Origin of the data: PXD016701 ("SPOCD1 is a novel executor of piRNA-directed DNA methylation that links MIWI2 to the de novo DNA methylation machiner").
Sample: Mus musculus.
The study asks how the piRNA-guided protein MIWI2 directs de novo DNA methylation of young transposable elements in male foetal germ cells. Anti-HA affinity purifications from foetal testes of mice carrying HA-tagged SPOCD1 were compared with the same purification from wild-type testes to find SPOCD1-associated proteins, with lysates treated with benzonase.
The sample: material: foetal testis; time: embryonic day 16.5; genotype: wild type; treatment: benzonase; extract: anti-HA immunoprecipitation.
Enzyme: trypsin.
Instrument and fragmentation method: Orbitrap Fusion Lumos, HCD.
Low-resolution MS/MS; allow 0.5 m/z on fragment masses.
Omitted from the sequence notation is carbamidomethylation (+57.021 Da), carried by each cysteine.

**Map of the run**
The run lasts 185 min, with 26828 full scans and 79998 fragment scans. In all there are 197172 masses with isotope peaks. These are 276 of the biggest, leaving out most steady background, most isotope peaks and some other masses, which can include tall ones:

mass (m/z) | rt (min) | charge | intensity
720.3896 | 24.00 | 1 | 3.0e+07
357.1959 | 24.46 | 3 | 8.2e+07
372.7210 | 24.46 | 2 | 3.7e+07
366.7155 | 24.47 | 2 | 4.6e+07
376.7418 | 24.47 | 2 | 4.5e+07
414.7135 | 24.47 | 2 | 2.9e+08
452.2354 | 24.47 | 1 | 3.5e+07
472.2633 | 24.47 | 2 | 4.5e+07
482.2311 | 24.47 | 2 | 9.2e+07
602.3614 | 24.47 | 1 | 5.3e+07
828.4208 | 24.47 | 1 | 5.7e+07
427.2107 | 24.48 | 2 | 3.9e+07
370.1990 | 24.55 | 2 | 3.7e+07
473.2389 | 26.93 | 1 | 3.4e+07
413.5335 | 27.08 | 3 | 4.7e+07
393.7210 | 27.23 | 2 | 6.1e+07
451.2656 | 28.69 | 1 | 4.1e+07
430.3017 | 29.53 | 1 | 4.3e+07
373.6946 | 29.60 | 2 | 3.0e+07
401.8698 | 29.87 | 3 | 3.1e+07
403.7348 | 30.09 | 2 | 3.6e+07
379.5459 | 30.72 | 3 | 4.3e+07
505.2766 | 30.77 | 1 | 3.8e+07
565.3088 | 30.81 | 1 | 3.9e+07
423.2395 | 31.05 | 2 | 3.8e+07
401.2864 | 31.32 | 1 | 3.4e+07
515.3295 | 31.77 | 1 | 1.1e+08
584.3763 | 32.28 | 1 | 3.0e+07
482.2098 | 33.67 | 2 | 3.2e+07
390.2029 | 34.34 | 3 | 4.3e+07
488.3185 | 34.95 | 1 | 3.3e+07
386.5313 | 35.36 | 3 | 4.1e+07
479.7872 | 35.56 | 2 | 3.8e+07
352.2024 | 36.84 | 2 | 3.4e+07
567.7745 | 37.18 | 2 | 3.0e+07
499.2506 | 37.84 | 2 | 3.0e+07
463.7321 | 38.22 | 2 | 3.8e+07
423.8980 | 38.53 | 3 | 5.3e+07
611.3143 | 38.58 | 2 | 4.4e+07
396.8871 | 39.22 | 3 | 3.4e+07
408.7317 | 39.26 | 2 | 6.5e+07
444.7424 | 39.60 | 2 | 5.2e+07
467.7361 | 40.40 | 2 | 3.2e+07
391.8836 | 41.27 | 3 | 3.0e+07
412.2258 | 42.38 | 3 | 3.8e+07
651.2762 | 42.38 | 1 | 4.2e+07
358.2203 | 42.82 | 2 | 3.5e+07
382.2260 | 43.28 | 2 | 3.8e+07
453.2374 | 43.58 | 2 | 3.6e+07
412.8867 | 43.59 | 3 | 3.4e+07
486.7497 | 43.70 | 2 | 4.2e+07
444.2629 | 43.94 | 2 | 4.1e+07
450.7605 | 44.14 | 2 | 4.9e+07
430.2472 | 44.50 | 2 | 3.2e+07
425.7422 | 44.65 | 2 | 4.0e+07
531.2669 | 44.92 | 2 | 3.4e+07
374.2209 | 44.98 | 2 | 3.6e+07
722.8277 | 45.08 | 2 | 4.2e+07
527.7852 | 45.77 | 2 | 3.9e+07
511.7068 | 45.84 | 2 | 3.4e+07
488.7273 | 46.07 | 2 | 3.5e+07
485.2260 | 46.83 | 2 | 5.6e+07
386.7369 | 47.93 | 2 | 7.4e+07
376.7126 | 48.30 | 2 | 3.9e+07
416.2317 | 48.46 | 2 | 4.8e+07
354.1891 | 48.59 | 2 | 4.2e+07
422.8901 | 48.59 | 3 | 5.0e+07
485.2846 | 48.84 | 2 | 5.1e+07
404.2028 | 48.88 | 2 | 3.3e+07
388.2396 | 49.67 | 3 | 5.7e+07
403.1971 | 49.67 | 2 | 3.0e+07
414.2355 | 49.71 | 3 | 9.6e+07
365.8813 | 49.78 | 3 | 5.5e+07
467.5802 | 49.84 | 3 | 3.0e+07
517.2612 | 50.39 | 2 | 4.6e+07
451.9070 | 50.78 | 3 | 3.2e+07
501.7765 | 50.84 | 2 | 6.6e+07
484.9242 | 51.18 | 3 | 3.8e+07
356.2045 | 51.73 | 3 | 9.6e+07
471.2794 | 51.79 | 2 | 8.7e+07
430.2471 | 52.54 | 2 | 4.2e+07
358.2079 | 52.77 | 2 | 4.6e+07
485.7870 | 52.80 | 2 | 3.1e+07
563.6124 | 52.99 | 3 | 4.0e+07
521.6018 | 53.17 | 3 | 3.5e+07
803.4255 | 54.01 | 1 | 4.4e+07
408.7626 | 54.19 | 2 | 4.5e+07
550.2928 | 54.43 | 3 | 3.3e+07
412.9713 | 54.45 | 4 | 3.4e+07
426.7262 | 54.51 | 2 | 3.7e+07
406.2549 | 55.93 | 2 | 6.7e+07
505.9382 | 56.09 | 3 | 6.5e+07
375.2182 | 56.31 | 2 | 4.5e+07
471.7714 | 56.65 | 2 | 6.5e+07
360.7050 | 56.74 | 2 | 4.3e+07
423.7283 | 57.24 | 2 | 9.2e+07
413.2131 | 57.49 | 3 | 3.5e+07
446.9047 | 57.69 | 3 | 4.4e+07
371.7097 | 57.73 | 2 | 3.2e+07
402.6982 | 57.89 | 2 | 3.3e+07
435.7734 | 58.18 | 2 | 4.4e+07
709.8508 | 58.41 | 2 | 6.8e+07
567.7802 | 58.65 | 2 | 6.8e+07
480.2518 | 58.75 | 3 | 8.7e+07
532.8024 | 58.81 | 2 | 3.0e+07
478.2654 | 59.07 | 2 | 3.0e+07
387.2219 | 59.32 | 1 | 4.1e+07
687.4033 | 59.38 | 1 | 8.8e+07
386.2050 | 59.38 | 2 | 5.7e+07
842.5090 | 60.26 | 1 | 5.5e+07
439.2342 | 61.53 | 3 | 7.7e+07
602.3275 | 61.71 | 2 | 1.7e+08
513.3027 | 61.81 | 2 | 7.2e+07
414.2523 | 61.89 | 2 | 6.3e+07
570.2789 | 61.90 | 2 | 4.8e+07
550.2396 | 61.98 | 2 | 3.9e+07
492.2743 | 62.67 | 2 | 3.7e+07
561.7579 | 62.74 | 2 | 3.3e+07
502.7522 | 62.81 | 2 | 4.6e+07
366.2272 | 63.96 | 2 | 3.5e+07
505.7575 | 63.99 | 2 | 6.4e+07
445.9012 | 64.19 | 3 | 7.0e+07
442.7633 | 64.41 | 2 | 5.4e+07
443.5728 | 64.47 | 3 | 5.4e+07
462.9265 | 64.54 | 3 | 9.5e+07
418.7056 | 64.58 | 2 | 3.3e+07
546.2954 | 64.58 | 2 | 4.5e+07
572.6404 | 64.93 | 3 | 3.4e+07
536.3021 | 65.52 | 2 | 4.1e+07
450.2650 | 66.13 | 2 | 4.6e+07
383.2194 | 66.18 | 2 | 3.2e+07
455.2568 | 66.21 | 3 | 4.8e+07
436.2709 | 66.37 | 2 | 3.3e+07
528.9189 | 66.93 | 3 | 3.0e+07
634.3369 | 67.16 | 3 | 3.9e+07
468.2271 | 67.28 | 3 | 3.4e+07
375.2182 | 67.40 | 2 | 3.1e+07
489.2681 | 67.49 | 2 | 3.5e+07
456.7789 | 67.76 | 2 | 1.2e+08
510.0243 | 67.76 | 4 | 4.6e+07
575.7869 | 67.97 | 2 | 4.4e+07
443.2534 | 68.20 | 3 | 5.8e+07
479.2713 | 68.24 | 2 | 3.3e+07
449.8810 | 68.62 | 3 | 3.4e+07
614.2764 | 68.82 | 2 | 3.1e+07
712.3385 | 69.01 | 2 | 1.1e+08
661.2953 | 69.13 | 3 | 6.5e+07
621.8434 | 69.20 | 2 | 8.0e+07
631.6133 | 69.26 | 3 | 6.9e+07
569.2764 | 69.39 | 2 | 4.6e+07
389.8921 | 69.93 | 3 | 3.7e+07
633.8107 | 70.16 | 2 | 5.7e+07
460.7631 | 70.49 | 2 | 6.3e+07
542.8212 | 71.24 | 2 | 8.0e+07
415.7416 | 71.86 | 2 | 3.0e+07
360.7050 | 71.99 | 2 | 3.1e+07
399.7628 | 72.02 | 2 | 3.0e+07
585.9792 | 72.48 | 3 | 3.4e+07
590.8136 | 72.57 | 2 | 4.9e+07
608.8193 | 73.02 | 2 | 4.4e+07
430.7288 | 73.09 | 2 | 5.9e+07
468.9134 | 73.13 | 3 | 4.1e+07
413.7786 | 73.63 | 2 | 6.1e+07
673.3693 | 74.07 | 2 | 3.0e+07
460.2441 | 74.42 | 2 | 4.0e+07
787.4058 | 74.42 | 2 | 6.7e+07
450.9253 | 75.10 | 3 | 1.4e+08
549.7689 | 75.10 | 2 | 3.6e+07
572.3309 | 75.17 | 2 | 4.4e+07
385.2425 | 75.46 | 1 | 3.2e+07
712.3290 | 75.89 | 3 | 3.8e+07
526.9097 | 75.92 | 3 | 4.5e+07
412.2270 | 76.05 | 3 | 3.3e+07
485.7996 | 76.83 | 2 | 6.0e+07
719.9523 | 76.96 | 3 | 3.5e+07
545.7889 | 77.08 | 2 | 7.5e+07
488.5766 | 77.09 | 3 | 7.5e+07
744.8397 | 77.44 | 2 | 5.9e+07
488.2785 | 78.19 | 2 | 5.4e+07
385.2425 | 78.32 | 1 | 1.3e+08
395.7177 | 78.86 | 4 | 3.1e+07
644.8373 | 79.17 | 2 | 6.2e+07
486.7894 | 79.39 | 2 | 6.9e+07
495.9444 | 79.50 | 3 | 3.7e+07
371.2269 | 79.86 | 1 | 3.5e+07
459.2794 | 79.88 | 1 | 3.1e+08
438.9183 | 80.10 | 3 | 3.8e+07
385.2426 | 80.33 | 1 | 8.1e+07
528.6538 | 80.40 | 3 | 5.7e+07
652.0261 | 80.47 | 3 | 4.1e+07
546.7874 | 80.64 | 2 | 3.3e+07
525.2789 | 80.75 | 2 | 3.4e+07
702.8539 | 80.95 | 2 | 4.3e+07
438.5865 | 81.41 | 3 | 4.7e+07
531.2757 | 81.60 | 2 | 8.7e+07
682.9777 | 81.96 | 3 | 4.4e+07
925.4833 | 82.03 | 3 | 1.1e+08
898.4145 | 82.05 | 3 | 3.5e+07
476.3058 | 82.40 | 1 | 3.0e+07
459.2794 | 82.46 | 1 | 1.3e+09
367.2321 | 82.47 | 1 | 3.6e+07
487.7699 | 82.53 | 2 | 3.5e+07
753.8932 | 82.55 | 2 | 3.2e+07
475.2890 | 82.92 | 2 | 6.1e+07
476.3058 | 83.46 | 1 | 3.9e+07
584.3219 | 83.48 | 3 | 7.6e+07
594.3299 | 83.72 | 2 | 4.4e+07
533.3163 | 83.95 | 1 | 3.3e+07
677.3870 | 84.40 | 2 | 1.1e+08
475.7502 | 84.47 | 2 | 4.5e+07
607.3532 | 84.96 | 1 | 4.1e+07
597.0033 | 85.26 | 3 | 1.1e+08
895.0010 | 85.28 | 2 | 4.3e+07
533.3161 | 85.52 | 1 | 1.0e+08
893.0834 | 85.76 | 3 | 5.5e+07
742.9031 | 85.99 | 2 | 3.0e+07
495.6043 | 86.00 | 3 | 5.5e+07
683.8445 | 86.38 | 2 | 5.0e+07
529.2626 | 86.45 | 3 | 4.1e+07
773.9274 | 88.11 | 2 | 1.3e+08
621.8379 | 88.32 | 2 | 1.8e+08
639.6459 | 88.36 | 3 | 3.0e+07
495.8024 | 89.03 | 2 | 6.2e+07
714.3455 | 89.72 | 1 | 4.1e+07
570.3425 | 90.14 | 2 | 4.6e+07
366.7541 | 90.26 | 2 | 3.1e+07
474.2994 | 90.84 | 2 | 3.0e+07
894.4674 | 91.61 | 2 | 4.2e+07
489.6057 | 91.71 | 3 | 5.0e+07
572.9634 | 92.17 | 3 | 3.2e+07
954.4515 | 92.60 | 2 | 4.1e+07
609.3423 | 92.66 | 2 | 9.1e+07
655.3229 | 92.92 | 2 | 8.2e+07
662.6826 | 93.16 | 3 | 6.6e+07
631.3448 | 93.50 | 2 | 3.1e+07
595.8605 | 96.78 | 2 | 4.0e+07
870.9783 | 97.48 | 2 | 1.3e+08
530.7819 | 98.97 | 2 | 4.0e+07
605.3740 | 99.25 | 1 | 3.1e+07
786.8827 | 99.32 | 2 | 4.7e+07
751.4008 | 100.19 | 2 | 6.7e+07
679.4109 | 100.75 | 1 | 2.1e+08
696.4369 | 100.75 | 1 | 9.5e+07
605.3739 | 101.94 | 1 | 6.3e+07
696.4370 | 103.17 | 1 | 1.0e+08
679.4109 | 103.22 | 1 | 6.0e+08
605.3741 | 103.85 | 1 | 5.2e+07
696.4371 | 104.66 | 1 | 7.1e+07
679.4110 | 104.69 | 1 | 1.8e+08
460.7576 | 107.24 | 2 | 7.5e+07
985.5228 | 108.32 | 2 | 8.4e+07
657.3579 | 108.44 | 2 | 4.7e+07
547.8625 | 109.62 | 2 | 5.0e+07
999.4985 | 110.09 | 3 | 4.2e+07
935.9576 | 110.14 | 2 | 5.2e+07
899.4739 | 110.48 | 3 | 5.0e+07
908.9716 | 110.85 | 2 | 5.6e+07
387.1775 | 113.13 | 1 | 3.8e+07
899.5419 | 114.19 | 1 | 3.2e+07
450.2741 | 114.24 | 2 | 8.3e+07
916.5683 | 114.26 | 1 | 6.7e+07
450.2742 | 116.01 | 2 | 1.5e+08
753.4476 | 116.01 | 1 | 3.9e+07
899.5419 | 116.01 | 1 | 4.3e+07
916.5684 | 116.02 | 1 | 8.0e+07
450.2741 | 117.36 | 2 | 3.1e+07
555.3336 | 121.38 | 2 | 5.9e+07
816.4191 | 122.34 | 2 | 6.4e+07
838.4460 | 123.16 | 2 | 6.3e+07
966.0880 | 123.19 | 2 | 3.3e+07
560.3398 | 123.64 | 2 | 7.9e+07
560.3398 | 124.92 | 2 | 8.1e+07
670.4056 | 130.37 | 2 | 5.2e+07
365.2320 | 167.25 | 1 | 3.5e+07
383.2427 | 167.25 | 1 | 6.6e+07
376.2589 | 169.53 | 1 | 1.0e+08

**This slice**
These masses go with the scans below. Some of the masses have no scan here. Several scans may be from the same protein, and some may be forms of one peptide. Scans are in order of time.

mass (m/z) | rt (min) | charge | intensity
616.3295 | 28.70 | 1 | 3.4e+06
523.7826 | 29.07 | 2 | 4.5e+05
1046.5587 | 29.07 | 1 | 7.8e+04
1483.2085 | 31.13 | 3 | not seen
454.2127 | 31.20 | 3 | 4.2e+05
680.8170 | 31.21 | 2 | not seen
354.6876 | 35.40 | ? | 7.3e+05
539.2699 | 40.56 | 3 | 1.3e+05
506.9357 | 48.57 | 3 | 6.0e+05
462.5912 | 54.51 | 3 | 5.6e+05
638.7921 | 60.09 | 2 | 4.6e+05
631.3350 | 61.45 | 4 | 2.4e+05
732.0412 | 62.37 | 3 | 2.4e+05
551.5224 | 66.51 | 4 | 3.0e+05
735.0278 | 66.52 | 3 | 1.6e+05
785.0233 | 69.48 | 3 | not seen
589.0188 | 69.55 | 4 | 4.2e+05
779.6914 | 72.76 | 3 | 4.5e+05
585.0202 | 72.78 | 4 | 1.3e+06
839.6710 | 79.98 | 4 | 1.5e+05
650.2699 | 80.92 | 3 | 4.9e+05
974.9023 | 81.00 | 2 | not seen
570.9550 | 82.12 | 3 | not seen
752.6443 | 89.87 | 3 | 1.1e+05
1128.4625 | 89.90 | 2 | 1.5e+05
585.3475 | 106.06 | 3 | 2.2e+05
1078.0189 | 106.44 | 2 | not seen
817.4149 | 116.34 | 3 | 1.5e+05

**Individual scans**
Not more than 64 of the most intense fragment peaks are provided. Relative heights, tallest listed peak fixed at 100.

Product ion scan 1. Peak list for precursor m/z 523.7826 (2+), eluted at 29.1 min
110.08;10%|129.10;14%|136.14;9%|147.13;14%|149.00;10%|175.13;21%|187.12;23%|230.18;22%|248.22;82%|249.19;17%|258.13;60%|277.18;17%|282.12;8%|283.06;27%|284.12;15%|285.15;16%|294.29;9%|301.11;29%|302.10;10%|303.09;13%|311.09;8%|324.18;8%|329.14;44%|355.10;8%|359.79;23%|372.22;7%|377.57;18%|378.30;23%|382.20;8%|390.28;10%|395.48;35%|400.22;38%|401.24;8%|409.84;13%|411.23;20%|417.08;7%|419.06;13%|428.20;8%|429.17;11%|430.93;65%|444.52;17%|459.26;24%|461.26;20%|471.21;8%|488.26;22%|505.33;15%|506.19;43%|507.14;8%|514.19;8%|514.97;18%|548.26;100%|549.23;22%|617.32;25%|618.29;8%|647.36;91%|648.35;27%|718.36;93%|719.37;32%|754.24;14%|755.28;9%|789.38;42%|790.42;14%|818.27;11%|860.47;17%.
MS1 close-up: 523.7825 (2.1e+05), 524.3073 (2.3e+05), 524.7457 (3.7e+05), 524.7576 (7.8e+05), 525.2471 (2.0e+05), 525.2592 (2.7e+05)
Matched peaks:
175.13 y(1)+
303.09 y(2)+
390.28 y(3)+
461.26 y(4)+
548.26 y(5)+
647.36 y(6)+
324.18 y(6)++
718.36 y(7)+
359.79 y(7)++
789.38 y(8)+
395.48 y(8)++
860.47 y(9)+
430.93 y(9)++
488.26 y(10)++
187.12 b(2)+
258.13 b(3)+
329.14 b(4)+
400.22 b(5)+
285.15 y(2)-H2O+
311.09 b(4)-H2O+
382.20 b(5)-H2O+
230.18 a(3)+
301.11 a(4)+
471.21 a(6)+
514.97 prec-H2O++
401.24 b(5)+ isotope
549.23 y(5)+ isotope
648.35 y(6)+ isotope
719.37 y(7)+ isotope
790.42 y(8)+ isotope
Sequence: ADAAAVSASKR
Certainty: 99%

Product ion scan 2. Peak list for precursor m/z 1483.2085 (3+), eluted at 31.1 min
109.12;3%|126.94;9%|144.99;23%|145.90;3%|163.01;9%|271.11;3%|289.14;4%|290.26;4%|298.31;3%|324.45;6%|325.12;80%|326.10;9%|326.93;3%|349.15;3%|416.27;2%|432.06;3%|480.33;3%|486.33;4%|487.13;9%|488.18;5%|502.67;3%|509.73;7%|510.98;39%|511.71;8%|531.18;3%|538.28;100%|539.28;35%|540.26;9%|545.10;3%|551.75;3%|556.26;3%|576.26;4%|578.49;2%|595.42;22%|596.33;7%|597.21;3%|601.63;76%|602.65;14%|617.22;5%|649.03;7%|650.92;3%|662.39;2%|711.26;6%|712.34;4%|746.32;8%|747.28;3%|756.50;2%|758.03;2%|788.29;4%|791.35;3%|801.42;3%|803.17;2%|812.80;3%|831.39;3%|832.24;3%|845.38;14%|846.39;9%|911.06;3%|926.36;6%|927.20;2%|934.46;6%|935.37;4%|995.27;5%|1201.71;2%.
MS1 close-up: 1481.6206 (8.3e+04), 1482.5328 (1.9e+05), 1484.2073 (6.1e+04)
Matched peaks: no assignments
Sequence: unassigned

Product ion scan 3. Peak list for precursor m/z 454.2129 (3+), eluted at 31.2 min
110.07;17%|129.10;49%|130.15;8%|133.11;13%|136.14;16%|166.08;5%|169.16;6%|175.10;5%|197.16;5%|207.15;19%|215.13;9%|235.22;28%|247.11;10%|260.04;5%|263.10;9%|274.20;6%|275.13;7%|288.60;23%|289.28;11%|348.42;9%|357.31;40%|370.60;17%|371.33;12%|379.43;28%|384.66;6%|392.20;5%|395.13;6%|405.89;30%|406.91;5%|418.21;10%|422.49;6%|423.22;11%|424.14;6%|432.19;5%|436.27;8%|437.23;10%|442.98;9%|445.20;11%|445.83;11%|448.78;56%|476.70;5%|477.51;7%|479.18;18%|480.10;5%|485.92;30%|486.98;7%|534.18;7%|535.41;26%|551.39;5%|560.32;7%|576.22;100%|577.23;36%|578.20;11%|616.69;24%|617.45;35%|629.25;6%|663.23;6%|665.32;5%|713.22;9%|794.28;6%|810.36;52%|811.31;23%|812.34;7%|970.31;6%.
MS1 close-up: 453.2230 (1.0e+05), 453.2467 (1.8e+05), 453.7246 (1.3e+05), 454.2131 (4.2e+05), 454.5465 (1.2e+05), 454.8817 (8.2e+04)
Matched peaks:
175.10 y(1)+
392.20 y(3)+
479.18 y(4)+
576.22 y(5)+
288.60 y(5)++
713.22 y(6)+
357.31 y(6)++
810.36 y(7)+
405.89 y(7)++
970.31 y(8)+
485.92 y(8)++
535.41 y(9)++
616.69 y(10)++
551.39 b(4)+
215.13 y(2)-NH3+
274.20 b(2)-H2O+
275.13 b(2)-NH3+
534.18 b(4)-NH3+
110.07 Imm-H
136.14 Imm-Y
480.10 y(4)+ isotope
577.23 y(5)+ isotope
811.31 y(7)+ isotope
Sequence: KYVCPHPSCGR
Certainty: 99%

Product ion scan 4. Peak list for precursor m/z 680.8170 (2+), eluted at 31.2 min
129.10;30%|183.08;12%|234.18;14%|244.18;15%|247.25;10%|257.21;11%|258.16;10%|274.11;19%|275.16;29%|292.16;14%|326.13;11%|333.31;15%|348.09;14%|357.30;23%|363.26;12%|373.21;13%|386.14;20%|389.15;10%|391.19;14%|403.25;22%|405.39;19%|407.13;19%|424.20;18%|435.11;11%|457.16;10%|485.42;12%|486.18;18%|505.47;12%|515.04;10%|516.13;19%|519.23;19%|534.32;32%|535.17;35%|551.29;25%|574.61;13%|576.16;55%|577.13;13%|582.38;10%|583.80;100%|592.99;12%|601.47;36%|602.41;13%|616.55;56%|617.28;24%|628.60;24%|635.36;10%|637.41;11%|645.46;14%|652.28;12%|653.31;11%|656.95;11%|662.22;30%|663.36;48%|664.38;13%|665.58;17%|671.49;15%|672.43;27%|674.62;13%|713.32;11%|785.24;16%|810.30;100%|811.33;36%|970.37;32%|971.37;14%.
Same neutral mass as scan 3, in a different charge state and at about the same time. Shared peaks include that scan's b(4)+, y(5)+, y(6)+, y(6)++, y(7)+, y(8)+, y(9)++ and y(10)++.
Matched peaks:
576.16 y(5)+
713.32 y(6)+
357.30 y(6)++
810.30 y(7)+
970.37 y(8)+
535.17 y(9)++
616.55 y(10)++
292.16 b(2)+
391.19 b(3)+
551.29 b(4)+
785.24 b(6)+
274.11 b(2)-H2O+
275.16 b(2)-NH3+
373.21 b(3)-H2O+
534.32 b(4)-NH3+
363.26 a(3)+
577.13 y(5)+ isotope
811.33 y(7)+ isotope
971.37 y(8)+ isotope
Sequence: KYVCPHPSCGR
Certainty: 99%

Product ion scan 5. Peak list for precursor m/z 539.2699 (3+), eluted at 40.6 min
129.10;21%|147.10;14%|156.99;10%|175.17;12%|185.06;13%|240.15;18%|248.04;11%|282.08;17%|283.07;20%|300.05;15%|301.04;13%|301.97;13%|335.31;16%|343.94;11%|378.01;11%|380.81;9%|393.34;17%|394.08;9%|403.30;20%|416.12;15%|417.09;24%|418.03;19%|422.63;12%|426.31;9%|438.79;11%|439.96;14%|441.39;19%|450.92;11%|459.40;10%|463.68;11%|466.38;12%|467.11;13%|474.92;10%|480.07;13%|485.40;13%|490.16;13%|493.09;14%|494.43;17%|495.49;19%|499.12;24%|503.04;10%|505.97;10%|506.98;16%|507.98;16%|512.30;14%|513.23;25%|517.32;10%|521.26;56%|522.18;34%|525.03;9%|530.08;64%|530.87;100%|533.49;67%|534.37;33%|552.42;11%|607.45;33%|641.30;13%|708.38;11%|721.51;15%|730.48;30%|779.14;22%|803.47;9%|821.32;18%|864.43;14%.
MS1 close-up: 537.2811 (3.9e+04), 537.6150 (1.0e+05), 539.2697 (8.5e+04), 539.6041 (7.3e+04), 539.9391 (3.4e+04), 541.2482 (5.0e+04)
Matched peaks:
175.17 y(1)+
416.12 y(4)+
513.23 y(5)+
607.45 y(12)++
730.48 y(14)++
403.30 b(3)+
490.16 b(4)+
552.42 b(10)++
129.10 a(1)+
721.51 b(14)++ or y(14)-H2O++
533.49 prec-H2O+++
Sequence: RMDSIAGSERPGPSR
Certainty: 99%

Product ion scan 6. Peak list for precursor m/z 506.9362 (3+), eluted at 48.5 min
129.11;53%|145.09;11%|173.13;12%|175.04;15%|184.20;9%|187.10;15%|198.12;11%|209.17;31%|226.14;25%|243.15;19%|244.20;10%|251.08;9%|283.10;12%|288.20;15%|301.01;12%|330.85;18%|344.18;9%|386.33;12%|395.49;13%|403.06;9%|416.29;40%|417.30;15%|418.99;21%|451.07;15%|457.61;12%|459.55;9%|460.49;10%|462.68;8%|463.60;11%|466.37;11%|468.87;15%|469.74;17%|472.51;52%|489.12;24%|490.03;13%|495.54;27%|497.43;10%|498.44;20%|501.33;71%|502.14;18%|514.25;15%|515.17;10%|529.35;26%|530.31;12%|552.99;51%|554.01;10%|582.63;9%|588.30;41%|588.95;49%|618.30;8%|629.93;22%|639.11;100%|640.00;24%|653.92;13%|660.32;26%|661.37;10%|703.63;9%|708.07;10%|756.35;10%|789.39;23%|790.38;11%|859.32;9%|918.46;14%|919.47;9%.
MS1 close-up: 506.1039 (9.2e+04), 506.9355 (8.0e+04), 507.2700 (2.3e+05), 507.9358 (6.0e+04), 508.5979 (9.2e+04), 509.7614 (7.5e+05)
Matched peaks:
175.04 y(1)+
288.20 y(2)+
416.29 y(3)+
529.35 y(4)+
660.32 y(5)+
330.85 y(5)++
789.39 y(6)+
395.49 y(6)++
918.46 y(7)+
552.99 y(9)++
588.30 y(10)++
639.11 y(11)++
243.15 b(2)+
344.18 b(3)+
859.32 b(8)+
226.14 b(2)-NH3+
417.30 y(3)+ isotope
530.31 y(4)+ isotope
661.37 y(5)+ isotope
790.38 y(6)+ isotope
919.47 y(7)+ isotope
Sequence: NKTAGEEEMIKIR
Certainty: 99%

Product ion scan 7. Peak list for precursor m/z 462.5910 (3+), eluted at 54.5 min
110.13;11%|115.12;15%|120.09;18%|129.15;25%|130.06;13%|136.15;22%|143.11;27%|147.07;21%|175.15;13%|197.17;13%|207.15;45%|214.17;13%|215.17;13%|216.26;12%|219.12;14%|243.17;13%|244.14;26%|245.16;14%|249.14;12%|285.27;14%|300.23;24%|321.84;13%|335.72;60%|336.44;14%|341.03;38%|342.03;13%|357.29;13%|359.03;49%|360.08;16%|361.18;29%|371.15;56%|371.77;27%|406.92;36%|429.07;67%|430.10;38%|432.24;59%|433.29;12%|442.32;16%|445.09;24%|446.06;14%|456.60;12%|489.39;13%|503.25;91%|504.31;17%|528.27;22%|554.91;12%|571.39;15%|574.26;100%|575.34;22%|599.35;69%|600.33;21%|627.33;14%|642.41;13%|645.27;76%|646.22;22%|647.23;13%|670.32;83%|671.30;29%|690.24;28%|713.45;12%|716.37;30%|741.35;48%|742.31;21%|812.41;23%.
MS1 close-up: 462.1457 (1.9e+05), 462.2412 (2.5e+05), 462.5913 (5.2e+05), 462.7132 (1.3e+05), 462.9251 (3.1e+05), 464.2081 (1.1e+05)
Matched peaks:
175.15 y(1)+
361.18 y(3)+
432.24 y(4)+
503.25 y(5)+
574.26 y(6)+
645.27 y(7)+
716.37 y(8)+
359.03 y(8)++
214.17 b(2)+
528.27 b(6)+
599.35 b(7)+
300.23 b(7)++
670.32 b(8)+
335.72 b(8)++
741.35 b(9)+
371.15 b(9)++
812.41 b(10)+
406.92 b(10)++
442.32 b(11)++
244.14 y(2)-H2O+
627.33 y(7)-H2O+
433.29 y(4)+ isotope
504.31 y(5)+ isotope
575.34 y(6)+ isotope
600.33 b(7)+ isotope
646.22 y(7)+ isotope
671.30 b(8)+ isotope
742.31 b(9)+ isotope
Sequence: GRTAAAAAAAAAAVSR
Certainty: 99%

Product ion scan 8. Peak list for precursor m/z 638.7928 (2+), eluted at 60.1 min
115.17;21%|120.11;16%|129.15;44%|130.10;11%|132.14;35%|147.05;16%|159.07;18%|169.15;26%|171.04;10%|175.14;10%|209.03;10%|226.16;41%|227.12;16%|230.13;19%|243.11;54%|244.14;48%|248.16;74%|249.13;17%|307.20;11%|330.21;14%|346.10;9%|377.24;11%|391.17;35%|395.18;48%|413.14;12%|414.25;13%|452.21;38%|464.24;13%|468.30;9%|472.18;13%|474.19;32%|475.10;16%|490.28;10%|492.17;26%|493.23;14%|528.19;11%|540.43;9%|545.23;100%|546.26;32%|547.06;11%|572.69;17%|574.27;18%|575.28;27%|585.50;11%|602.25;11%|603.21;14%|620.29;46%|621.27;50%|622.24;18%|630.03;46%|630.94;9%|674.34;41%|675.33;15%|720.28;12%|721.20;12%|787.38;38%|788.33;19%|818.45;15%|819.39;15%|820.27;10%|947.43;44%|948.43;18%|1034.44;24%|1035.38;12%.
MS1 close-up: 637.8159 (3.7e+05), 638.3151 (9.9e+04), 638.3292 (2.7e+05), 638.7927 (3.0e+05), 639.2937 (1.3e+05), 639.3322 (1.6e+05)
Matched peaks:
175.14 y(1)+
545.23 y(4)+
674.34 y(5)+
787.38 y(6)+
947.43 y(7)+
474.19 y(7)++
1034.44 y(8)+
243.11 b(2)+
330.21 b(3)+
490.28 b(4)+
603.21 b(5)+
528.19 y(4)-NH3+
226.16 b(2)-NH3+
472.18 b(4)-H2O+
575.28 a(5)+
630.03 prec-H2O++
546.26 y(4)+ isotope
675.33 y(5)+ isotope
788.33 y(6)+ isotope
948.43 y(7)+ isotope
1035.38 y(8)+ isotope
Sequence: NQSCLEPCLR
Certainty: 99%

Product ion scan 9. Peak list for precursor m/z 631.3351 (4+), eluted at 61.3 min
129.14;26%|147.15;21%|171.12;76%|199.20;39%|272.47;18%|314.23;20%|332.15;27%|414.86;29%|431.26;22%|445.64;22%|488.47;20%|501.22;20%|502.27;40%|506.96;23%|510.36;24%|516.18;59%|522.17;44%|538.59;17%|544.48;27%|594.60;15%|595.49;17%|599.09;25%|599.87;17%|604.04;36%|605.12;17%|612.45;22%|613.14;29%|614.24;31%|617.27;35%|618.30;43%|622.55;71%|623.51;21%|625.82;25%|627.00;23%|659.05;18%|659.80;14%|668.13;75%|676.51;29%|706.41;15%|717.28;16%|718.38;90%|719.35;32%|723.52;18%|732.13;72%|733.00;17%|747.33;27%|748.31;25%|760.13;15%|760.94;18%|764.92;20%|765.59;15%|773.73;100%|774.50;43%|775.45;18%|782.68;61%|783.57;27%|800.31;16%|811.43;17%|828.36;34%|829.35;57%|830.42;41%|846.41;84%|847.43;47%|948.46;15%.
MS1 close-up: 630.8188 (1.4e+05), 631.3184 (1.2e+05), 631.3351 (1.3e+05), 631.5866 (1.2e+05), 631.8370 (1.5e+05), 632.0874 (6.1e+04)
Matched peaks:
147.15 y(1)+
332.15 y(3)+
431.26 y(4)+
502.27 y(5)+
617.27 y(6)+
718.38 y(7)+
846.41 y(8)+
604.04 b(10)++
668.13 b(11)++
488.47 b(12)+++
782.68 b(13)++
522.17 b(13)+++
129.14 y(1)-H2O+
314.23 y(3)-H2O+
659.05 y(12)++ or b(11)-H2O++
732.13 b(12)++ or y(19)+++
719.35 y(7)+ isotope
847.43 y(8)+ isotope
Sequence: ISKLELHQQEQQTLQTDAVNAK
Certainty: 99%

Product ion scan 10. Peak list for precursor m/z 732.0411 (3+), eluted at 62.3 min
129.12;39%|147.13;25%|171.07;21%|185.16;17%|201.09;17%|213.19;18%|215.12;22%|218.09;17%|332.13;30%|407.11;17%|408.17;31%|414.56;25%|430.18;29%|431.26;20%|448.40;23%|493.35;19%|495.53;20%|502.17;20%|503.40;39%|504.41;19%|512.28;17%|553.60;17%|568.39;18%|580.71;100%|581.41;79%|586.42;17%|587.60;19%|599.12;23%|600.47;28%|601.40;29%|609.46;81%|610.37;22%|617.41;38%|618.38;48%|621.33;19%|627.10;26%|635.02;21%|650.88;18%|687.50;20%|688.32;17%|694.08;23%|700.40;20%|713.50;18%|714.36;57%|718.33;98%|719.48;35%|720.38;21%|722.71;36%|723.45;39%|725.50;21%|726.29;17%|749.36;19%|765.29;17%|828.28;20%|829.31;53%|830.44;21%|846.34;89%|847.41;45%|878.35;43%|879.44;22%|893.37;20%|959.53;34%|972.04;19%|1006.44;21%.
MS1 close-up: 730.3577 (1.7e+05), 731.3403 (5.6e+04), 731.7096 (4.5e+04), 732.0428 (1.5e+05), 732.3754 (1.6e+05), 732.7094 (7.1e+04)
Relative to scan 9, this peptide measures about 328.21 Da lighter. Recurring here: scan 9's y(1)+, y(3)+, y(4)+, y(5)+, y(6)+, y(7)+ and y(8)+. Moved by the same mass, divided by the ion's charge: that scan's b(13)++ to 618.38 (b(10)++ here).
Matched peaks:
147.13 y(1)+
218.09 y(2)+
332.13 y(3)+
431.26 y(4)+
502.17 y(5)+
617.41 y(6)+
718.33 y(7)+
846.34 y(8)+
959.53 y(9)+
723.45 y(13)++
493.35 b(4)+
621.33 b(5)+
749.36 b(6)+
878.35 b(7)+
1006.44 b(8)+
618.38 b(10)++
129.12 y(1)-H2O+
201.09 y(2)-NH3+
829.31 y(8)-NH3+
609.46 b(10)-H2O++
215.12 a(2)+
719.48 y(7)+ isotope
830.44 y(8)-NH3+ isotope
847.41 y(8)+ isotope
879.44 b(7)+ isotope
Sequence: LELHQQEQQTLQTDAVNAK
Certainty: 99%

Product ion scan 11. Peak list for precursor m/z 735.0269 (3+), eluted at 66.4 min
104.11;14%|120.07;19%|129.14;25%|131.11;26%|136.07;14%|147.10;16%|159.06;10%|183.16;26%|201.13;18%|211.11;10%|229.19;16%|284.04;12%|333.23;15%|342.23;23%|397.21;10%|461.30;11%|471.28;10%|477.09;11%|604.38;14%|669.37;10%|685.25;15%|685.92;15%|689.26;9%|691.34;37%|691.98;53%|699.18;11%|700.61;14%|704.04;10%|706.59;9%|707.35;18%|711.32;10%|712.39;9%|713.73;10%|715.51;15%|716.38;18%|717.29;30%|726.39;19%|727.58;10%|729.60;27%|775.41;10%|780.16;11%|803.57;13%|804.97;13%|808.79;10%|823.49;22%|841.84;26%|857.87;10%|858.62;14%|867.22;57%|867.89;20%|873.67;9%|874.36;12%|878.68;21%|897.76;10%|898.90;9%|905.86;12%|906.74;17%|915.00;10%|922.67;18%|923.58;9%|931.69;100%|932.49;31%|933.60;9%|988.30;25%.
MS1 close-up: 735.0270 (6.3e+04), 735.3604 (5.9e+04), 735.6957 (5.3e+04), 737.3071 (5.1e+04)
Matched peaks:
147.10 y(1)+
333.23 y(3)+
461.30 y(4)+
689.26 y(6)+
715.51 y(12)++
780.16 y(13)++
823.49 y(14)++
867.22 y(15)++
931.69 y(16)++
988.30 y(17)++
691.34 y(18)+++
229.19 b(2)+
342.23 b(3)+
471.28 b(4)+
129.14 y(1)-H2O+
211.11 b(2)-H2O+
201.13 a(2)+
104.11 Imm-M
120.07 Imm-F
Sequence: MPIESSENPERPFLDKADK
Certainty: 99%

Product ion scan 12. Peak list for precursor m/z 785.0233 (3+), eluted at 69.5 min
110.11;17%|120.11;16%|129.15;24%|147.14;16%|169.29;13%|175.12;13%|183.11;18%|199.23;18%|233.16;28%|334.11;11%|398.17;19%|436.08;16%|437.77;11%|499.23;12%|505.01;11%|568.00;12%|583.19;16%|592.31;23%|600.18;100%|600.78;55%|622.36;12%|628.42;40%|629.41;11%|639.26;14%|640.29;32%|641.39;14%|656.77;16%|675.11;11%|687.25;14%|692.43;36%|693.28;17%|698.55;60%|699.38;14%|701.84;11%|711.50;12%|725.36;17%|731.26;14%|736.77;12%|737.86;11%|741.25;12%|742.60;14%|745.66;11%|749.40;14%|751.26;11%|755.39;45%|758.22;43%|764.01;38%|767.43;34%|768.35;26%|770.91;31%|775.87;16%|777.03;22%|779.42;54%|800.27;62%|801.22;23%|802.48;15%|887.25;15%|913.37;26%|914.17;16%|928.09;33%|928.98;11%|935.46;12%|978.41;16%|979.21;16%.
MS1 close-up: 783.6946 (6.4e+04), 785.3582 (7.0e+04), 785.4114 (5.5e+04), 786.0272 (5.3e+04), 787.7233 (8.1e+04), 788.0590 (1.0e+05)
Matched peaks:
175.12 y(1)+
436.08 y(3)+
583.19 y(4)+
640.29 y(5)+
800.27 y(6)+
913.37 y(7)+
770.91 y(12)++
600.18 y(14)+++
928.09 y(15)++
978.41 y(16)++
698.55 y(17)+++
398.17 b(3)+
499.23 b(4)+
233.16 a(2)+
656.77 b(11)++ or y(10)-H2O++
779.42 prec-H2O+++
110.11 Imm-H
120.11 Imm-F
641.39 y(5)+ isotope
801.22 y(6)+ isotope
Sequence: M[+15.9949]IHTGEKPLQCEICGFTCR
Certainty: 99%

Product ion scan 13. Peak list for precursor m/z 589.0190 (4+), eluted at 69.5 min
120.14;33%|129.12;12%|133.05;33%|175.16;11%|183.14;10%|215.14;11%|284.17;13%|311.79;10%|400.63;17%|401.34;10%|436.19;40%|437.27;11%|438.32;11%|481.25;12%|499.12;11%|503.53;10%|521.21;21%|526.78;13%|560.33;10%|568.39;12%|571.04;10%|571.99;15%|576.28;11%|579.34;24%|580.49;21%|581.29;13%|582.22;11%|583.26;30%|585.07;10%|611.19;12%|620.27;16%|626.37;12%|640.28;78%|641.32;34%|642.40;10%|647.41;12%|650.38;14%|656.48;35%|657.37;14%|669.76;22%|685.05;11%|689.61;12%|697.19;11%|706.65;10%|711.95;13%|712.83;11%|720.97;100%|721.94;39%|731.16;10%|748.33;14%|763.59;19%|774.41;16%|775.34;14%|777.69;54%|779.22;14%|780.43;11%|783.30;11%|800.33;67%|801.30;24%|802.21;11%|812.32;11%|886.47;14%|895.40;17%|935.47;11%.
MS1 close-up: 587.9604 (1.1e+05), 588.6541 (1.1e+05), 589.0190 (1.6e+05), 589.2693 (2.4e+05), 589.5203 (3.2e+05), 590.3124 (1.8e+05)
The same neutral mass as scan 12, in a different charge state and at about the same time. The peaks in common include that scan's b(4)+, y(1)+, y(3)+, y(4)+, y(5)+ and y(6)+.
Matched peaks:
175.16 y(1)+
436.19 y(3)+
583.26 y(4)+
640.28 y(5)+
800.33 y(6)+
499.12 b(4)+
576.28 b(10)++
656.48 b(11)++
720.97 b(12)++
777.69 b(13)++
783.30 y(6)-NH3+
895.40 y(7)-H2O+
481.25 b(4)-H2O+ or b(12)+++
120.14 Imm-F
437.27 y(3)+ isotope
641.32 y(5)+ isotope
801.30 y(6)+ isotope
Sequence: M[+15.9949]IHTGEKPLQCEICGFTCR
Certainty: 99%

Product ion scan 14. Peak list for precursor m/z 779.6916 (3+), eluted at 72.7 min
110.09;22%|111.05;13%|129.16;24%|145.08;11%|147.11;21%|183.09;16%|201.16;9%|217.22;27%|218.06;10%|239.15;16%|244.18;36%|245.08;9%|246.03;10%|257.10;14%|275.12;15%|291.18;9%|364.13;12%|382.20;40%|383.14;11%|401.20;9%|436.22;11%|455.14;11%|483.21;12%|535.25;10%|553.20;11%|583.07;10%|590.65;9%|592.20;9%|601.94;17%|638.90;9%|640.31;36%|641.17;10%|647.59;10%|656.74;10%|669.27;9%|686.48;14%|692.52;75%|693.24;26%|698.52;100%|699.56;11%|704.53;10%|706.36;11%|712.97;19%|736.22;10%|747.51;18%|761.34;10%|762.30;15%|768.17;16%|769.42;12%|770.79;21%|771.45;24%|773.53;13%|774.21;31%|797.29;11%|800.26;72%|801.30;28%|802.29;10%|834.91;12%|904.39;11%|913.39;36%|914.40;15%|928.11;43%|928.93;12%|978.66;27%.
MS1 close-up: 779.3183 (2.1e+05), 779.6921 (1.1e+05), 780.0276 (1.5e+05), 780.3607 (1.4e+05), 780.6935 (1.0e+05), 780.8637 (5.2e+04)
Against scan 13, this peptide measures about 15.99 Da lighter. The peaks in common include scan 13's y(3)+, y(4)+, y(5)+ and y(6)+. Shifted by that mass, divided by the ion's charge: that scan's b(4)+ to 483.21, b(12)++ to 712.97.
Matched peaks:
436.22 y(3)+
583.07 y(4)+
640.31 y(5)+
800.26 y(6)+
913.39 y(7)+
601.94 y(9)++
770.79 y(12)++
834.91 y(13)++
928.11 y(15)++
978.66 y(16)++
698.52 y(17)+++
736.22 y(18)+++
382.20 b(3)+
483.21 b(4)+
669.27 b(6)+
797.29 b(7)+
712.97 b(12)++
364.13 b(3)-H2O+
217.22 a(2)+
769.42 b(13)++ or a(7)+
110.09 Imm-H
383.14 b(3)+ isotope
641.17 y(5)+ isotope
801.30 y(6)+ isotope
914.40 y(7)+ isotope
Sequence: MIHTGEKPLQCEICGFTCR
Certainty: 99%

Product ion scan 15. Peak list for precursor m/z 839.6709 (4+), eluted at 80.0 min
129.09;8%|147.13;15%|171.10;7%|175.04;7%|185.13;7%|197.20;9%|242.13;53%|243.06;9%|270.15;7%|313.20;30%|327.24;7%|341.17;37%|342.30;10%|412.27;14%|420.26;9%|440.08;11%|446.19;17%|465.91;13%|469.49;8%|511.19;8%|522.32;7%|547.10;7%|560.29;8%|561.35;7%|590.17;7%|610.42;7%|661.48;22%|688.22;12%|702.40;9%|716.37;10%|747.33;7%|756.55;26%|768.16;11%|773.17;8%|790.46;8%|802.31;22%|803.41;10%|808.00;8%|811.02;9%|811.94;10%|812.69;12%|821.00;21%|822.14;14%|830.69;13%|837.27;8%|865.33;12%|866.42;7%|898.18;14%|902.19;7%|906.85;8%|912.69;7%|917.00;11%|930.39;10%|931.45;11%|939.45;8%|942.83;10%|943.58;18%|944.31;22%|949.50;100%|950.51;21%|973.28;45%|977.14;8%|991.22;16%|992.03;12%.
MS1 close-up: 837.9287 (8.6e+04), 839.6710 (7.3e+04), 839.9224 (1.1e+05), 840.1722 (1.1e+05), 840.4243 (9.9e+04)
Matched peaks:
175.04 y(1)+
446.19 y(4)+
560.29 y(5)+
688.22 y(6)+
802.31 y(7)+
930.39 y(8)+
522.32 y(9)++
756.55 y(13)++
821.00 y(14)++
906.85 y(16)++
991.22 y(18)++
917.00 y(25)+++
949.50 y(26)+++
973.28 y(27)+++
129.09 b(2)+
242.13 b(3)+
341.17 b(4)+
171.10 b(4)++
511.19 b(6)+
313.20 a(4)+
412.27 a(5)+
465.91 b(10)++ or y(8)++
803.41 y(7)+ isotope
Sequence: AGLVVAPGHQGPQYPAGDEPLEEIKNQNPSSR
Certainty: 99%

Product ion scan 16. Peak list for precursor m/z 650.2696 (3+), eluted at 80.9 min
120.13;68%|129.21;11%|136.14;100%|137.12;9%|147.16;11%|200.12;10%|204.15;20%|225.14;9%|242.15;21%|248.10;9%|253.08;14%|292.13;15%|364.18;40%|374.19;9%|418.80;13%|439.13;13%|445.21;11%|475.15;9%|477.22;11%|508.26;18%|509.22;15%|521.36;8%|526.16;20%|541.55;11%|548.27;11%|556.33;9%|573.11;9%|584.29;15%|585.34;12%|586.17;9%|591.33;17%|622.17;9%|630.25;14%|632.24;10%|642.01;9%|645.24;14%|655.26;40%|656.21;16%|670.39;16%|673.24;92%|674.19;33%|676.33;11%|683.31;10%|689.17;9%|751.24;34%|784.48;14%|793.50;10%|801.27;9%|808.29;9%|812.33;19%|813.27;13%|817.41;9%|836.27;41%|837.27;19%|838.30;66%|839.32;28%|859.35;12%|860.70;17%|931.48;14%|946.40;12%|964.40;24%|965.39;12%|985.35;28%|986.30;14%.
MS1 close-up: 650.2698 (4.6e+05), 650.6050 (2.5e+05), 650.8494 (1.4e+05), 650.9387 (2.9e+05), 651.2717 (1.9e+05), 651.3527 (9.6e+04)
Matched peaks:
147.16 y(1)+
204.15 y(2)+
364.18 y(3)+
477.22 y(4)+
591.33 y(5)+
751.24 y(6)+
838.30 y(7)+
985.35 y(8)+
253.08 b(2)+
439.13 b(4)+
526.16 b(5)+
673.24 b(6)+
836.27 b(7)+
418.80 b(7)++
964.40 b(8)+
556.33 b(9)++
793.50 b(13)++
655.26 b(6)-H2O+
946.40 b(8)-H2O+
784.48 b(13)-H2O++
225.14 a(2)+
645.24 a(6)+
808.29 a(7)+
120.13 Imm-F
136.14 Imm-Y
656.21 b(6)-H2O+ isotope
674.19 b(6)+ isotope
837.27 b(7)+ isotope
839.32 y(7)+ isotope
965.39 b(8)+ isotope
986.30 y(8)+ isotope
Sequence: HDADSFYQFSCNICGK
Certainty: 99%

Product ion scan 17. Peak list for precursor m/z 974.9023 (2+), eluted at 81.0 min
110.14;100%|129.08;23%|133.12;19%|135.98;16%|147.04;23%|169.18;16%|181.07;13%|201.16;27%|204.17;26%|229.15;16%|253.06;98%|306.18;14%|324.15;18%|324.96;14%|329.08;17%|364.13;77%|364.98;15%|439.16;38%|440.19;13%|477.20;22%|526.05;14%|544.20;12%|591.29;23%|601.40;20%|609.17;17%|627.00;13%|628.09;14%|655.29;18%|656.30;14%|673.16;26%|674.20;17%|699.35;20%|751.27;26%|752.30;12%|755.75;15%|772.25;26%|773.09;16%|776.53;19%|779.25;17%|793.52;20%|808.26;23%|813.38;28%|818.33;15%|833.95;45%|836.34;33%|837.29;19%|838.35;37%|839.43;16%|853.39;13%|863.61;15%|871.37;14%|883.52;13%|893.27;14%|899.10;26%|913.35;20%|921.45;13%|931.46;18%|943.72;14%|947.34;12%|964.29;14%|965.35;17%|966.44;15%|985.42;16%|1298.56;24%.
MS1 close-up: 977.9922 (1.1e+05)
Same neutral mass as scan 16, in a different charge state and at about the same time. Recurring here: that scan's y(1)+, y(2)+, y(3)+, y(4)+, y(5)+, y(6)+, y(7)+ and y(8)+.
Matched peaks:
147.04 y(1)+
204.17 y(2)+
364.13 y(3)+
477.20 y(4)+
591.29 y(5)+
751.27 y(6)+
838.35 y(7)+
985.42 y(8)+
755.75 y(12)++
813.38 y(13)++
253.06 b(2)+
324.15 b(3)+
439.16 b(4)+
526.05 b(5)+
673.16 b(6)+
836.34 b(7)+
964.29 b(8)+
129.08 y(1)-H2O+
306.18 b(3)-H2O+
655.29 b(6)-H2O+
818.33 b(7)-H2O+
947.34 b(8)-NH3+
808.26 a(7)+
135.98 Imm-Y
364.98 y(3)+ isotope
440.19 b(4)+ isotope
752.30 y(6)+ isotope
837.29 b(7)+ isotope
839.43 y(7)+ isotope
Sequence: HDADSFYQFSCNICGK
Certainty: 99%

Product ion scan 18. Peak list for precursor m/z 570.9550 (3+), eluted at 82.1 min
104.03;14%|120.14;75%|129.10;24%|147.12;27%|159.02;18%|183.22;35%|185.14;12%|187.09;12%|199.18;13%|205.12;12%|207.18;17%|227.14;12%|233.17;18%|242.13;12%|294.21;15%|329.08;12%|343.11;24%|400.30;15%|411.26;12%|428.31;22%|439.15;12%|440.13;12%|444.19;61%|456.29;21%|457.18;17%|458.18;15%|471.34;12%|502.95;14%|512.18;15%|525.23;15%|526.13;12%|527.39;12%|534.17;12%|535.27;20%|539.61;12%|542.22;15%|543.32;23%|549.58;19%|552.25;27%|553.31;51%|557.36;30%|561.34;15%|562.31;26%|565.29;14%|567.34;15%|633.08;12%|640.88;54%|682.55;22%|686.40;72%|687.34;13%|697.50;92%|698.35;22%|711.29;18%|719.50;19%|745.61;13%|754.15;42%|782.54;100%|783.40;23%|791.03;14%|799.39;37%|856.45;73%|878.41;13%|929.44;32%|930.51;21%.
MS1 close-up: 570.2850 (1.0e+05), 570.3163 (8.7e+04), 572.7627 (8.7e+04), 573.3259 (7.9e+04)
Matched peaks:
147.12 y(1)+
294.21 y(2)+
552.25 y(4)+
878.41 y(7)+
640.88 y(10)++
697.50 y(11)++
754.15 y(12)++
782.54 y(13)++
205.12 b(2)+
562.31 b(5)+
129.10 y(1)-H2O+
535.27 y(4)-NH3+
187.09 b(2)-H2O+
565.29 prec-H2O+++
104.03 Imm-M
120.14 Imm-F
Sequence: FGIIMRDPQTEEFK
Certainty: 98%

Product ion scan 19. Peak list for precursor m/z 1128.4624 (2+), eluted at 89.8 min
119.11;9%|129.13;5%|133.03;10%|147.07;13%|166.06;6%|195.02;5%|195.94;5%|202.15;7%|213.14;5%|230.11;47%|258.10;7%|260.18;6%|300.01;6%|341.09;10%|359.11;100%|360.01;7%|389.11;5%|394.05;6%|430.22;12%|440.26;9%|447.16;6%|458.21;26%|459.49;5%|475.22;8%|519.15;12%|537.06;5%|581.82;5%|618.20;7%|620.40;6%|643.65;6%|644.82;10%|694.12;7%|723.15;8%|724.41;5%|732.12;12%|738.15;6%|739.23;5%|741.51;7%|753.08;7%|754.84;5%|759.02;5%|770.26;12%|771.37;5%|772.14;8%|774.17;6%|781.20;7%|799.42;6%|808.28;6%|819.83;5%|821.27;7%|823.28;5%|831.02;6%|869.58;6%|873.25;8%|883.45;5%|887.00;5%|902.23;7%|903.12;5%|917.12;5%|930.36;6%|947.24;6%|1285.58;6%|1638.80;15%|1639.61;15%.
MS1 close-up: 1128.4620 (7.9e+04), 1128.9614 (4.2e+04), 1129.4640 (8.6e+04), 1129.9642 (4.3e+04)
Matched peaks:
166.06 y(1)+
1638.80 y(14)+
819.83 y(14)++
230.11 b(2)+
359.11 b(3)+
458.21 b(4)+
618.20 b(5)+
873.25 b(8)+
213.14 b(2)-NH3+
341.09 b(3)-H2O+
440.26 b(4)-H2O+
799.42 b(7)-NH3+
202.15 a(2)+
430.22 a(4)+
360.01 b(3)+ isotope
1639.61 y(14)+ isotope
Sequence: TQEVCPTGCGCHCLLESTF
Certainty: 99%

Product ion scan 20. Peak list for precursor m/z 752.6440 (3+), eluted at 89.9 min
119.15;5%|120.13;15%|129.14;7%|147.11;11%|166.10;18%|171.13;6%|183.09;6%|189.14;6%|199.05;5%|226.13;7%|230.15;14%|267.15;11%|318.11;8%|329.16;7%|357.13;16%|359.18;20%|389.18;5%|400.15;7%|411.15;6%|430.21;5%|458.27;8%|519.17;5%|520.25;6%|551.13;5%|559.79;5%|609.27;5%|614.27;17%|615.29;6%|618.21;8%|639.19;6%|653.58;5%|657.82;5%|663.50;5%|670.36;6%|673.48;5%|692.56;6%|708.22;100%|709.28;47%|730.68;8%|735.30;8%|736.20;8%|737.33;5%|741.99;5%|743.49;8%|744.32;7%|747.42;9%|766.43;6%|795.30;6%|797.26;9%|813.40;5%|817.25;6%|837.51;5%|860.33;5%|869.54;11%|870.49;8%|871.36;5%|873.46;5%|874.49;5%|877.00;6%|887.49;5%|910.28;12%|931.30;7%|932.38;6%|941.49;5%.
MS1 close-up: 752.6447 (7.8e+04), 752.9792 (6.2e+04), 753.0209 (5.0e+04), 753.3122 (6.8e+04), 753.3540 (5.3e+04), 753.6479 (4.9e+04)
The same neutral mass as scan 19, at another charge and at about the same time. Recurring here: scan 19's b(2)+, b(3)+, b(4)+, b(5)+, b(8)+ and y(1)+.
Matched peaks:
166.10 y(1)+
267.15 y(2)+
869.54 y(7)+
230.15 b(2)+
359.18 b(3)+
458.27 b(4)+
618.21 b(5)+
873.46 b(8)+
887.49 b(15)++
120.13 Imm-F
870.49 y(7)+ isotope
Sequence: TQEVCPTGCGCHCLLESTF
Certainty: 99%

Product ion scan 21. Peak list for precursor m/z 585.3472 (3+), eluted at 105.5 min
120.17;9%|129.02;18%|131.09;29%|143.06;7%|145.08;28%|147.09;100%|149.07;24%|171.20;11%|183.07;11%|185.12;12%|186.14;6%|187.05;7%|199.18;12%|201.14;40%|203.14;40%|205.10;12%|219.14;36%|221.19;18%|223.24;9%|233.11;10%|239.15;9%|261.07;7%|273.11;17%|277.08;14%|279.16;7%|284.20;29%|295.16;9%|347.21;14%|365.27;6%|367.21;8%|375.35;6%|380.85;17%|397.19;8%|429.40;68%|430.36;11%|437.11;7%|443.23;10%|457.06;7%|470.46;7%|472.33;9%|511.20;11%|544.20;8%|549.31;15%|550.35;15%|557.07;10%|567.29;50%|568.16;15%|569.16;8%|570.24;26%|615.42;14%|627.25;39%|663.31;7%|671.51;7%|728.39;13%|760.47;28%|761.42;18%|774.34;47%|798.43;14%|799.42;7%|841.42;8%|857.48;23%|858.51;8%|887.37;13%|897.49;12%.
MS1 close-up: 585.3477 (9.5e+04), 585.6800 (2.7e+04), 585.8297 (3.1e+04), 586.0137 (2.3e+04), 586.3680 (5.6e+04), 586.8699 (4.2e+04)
Matched peaks: no assignments
Sequence: none found

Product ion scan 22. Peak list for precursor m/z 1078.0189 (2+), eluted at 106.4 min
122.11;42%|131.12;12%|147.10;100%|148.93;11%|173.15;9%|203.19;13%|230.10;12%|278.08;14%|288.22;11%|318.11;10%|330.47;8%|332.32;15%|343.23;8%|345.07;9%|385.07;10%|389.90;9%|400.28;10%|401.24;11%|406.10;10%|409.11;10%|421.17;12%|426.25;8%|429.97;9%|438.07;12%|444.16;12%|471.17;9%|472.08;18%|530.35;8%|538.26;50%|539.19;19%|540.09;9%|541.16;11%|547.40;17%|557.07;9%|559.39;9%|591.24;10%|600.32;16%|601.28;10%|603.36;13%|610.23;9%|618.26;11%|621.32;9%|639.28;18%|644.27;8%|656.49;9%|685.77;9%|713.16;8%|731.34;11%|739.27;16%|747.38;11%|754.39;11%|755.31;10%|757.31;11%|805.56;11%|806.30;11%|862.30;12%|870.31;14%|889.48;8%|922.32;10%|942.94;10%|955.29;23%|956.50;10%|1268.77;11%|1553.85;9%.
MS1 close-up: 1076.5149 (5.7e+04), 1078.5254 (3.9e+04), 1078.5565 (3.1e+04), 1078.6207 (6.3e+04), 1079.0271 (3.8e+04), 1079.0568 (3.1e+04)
Matched peaks: no assignments
Sequence: no reliable match

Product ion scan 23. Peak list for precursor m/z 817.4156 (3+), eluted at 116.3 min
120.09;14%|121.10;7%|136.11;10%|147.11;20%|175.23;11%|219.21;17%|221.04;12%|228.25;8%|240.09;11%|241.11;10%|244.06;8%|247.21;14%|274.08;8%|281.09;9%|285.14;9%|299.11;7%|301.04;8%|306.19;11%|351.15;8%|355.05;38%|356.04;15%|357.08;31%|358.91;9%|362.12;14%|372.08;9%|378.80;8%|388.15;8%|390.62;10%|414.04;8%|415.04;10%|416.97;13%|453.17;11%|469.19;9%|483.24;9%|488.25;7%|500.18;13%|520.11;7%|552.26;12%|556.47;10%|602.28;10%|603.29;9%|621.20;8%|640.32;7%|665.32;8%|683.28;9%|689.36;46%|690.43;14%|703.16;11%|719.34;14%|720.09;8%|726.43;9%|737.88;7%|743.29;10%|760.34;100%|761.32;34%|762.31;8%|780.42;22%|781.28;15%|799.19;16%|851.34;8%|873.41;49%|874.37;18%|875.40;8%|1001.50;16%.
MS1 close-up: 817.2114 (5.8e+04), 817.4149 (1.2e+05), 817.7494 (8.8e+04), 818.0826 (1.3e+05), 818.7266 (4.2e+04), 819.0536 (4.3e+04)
Matched peaks:
175.23 y(1)+
274.08 y(2)+
488.25 y(4)+
602.28 y(5)+
689.36 y(6)+
760.34 y(7)+
873.41 y(8)+
1001.50 y(9)+
247.21 b(2)+
362.12 b(3)+
552.26 b(4)+
665.32 b(5)+
780.42 b(6)+
851.34 b(7)+
219.21 a(2)+
743.29 y(13)++ or y(7)-NH3+
120.09 Imm-F
690.43 y(6)+ isotope
761.32 y(7)+ isotope
874.37 y(8)+ isotope
Sequence: VFDW[+3.9949]IDANLNEQQIASNTLVR
Certainty: 90%

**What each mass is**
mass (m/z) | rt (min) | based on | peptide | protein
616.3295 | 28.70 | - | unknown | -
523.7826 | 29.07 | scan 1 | ADAAAVSASKR | a variant or close relative of Dut
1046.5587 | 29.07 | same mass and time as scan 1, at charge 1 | ADAAAVSASKR | a variant or close relative of Dut
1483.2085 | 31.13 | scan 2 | unknown | -
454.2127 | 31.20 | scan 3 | KYVCPHPSCGR | Zfp91
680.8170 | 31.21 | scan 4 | KYVCPHPSCGR | Zfp91
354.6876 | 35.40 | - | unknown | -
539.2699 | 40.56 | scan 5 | RMDSIAGSERPGPSR | Htatsf1
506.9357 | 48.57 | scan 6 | NKTAGEEEMIKIR | Frg1
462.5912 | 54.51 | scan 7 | GRTAAAAAAAAAAVSR | Zfp91
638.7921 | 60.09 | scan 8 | NQSCLEPCLR | Wdr59
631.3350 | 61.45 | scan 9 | ISKLELHQQEQQTLQTDAVNAK | Tmcc3
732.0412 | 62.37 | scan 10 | LELHQQEQQTLQTDAVNAK | Tmcc3
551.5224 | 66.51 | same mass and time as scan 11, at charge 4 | MPIESSENPERPFLDKADK | Ccnt1
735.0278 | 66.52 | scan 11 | MPIESSENPERPFLDKADK | Ccnt1
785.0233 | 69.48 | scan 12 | M[+15.9949]IHTGEKPLQCEICGFTCR | Zfp91
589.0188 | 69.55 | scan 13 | M[+15.9949]IHTGEKPLQCEICGFTCR | Zfp91
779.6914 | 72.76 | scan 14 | MIHTGEKPLQCEICGFTCR | Zfp91
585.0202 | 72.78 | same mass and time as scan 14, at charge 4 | MIHTGEKPLQCEICGFTCR | Zfp91
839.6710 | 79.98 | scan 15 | AGLVVAPGHQGPQYPAGDEPLEEIKNQNPSSR | Noa1
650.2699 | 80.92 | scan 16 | HDADSFYQFSCNICGK | Zfp91
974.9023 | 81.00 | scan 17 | HDADSFYQFSCNICGK | Zfp91
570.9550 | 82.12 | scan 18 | FGIIMRDPQTEEFK | Htatsf1
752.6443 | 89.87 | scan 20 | TQEVCPTGCGCHCLLESTF | Wdr59
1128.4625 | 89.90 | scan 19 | TQEVCPTGCGCHCLLESTF | Wdr59
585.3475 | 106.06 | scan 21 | unknown | -
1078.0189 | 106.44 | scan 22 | unknown | -
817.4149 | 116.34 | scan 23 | VFDW[+3.9949]IDANLNEQQIASNTLVR | Eif4g1

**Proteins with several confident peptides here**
- Scans 3, 4, 7, 12, 13, 14, 16 and 17: 4 peptides of E3 ubiquitin-protein ligase ZFP91 (Zfp91, Q62511). These scans cover residues 58-73, 343-353, 394-412 and 424-439 of its 572 residues.
- Scans 5 and 18: 2 peptides of 17S U2 SnRNP complex component HTATSF1 (Htatsf1, Q8BGC0). These scans cover residues 157-170 and 385-399 of its 757 residues.
- Scans 8, 19 and 20: 2 peptides of GATOR2 complex protein WDR59 (Wdr59, Q8C0M0). These scans cover residues 476-485 and 974-992 of its 992 residues.
- Scans 9 and 10: 2 peptides of Transmembrane and coiled-coil domain protein 3 (Tmcc3, Q8R310). These scans cover residues 387-408 of its 477 residues.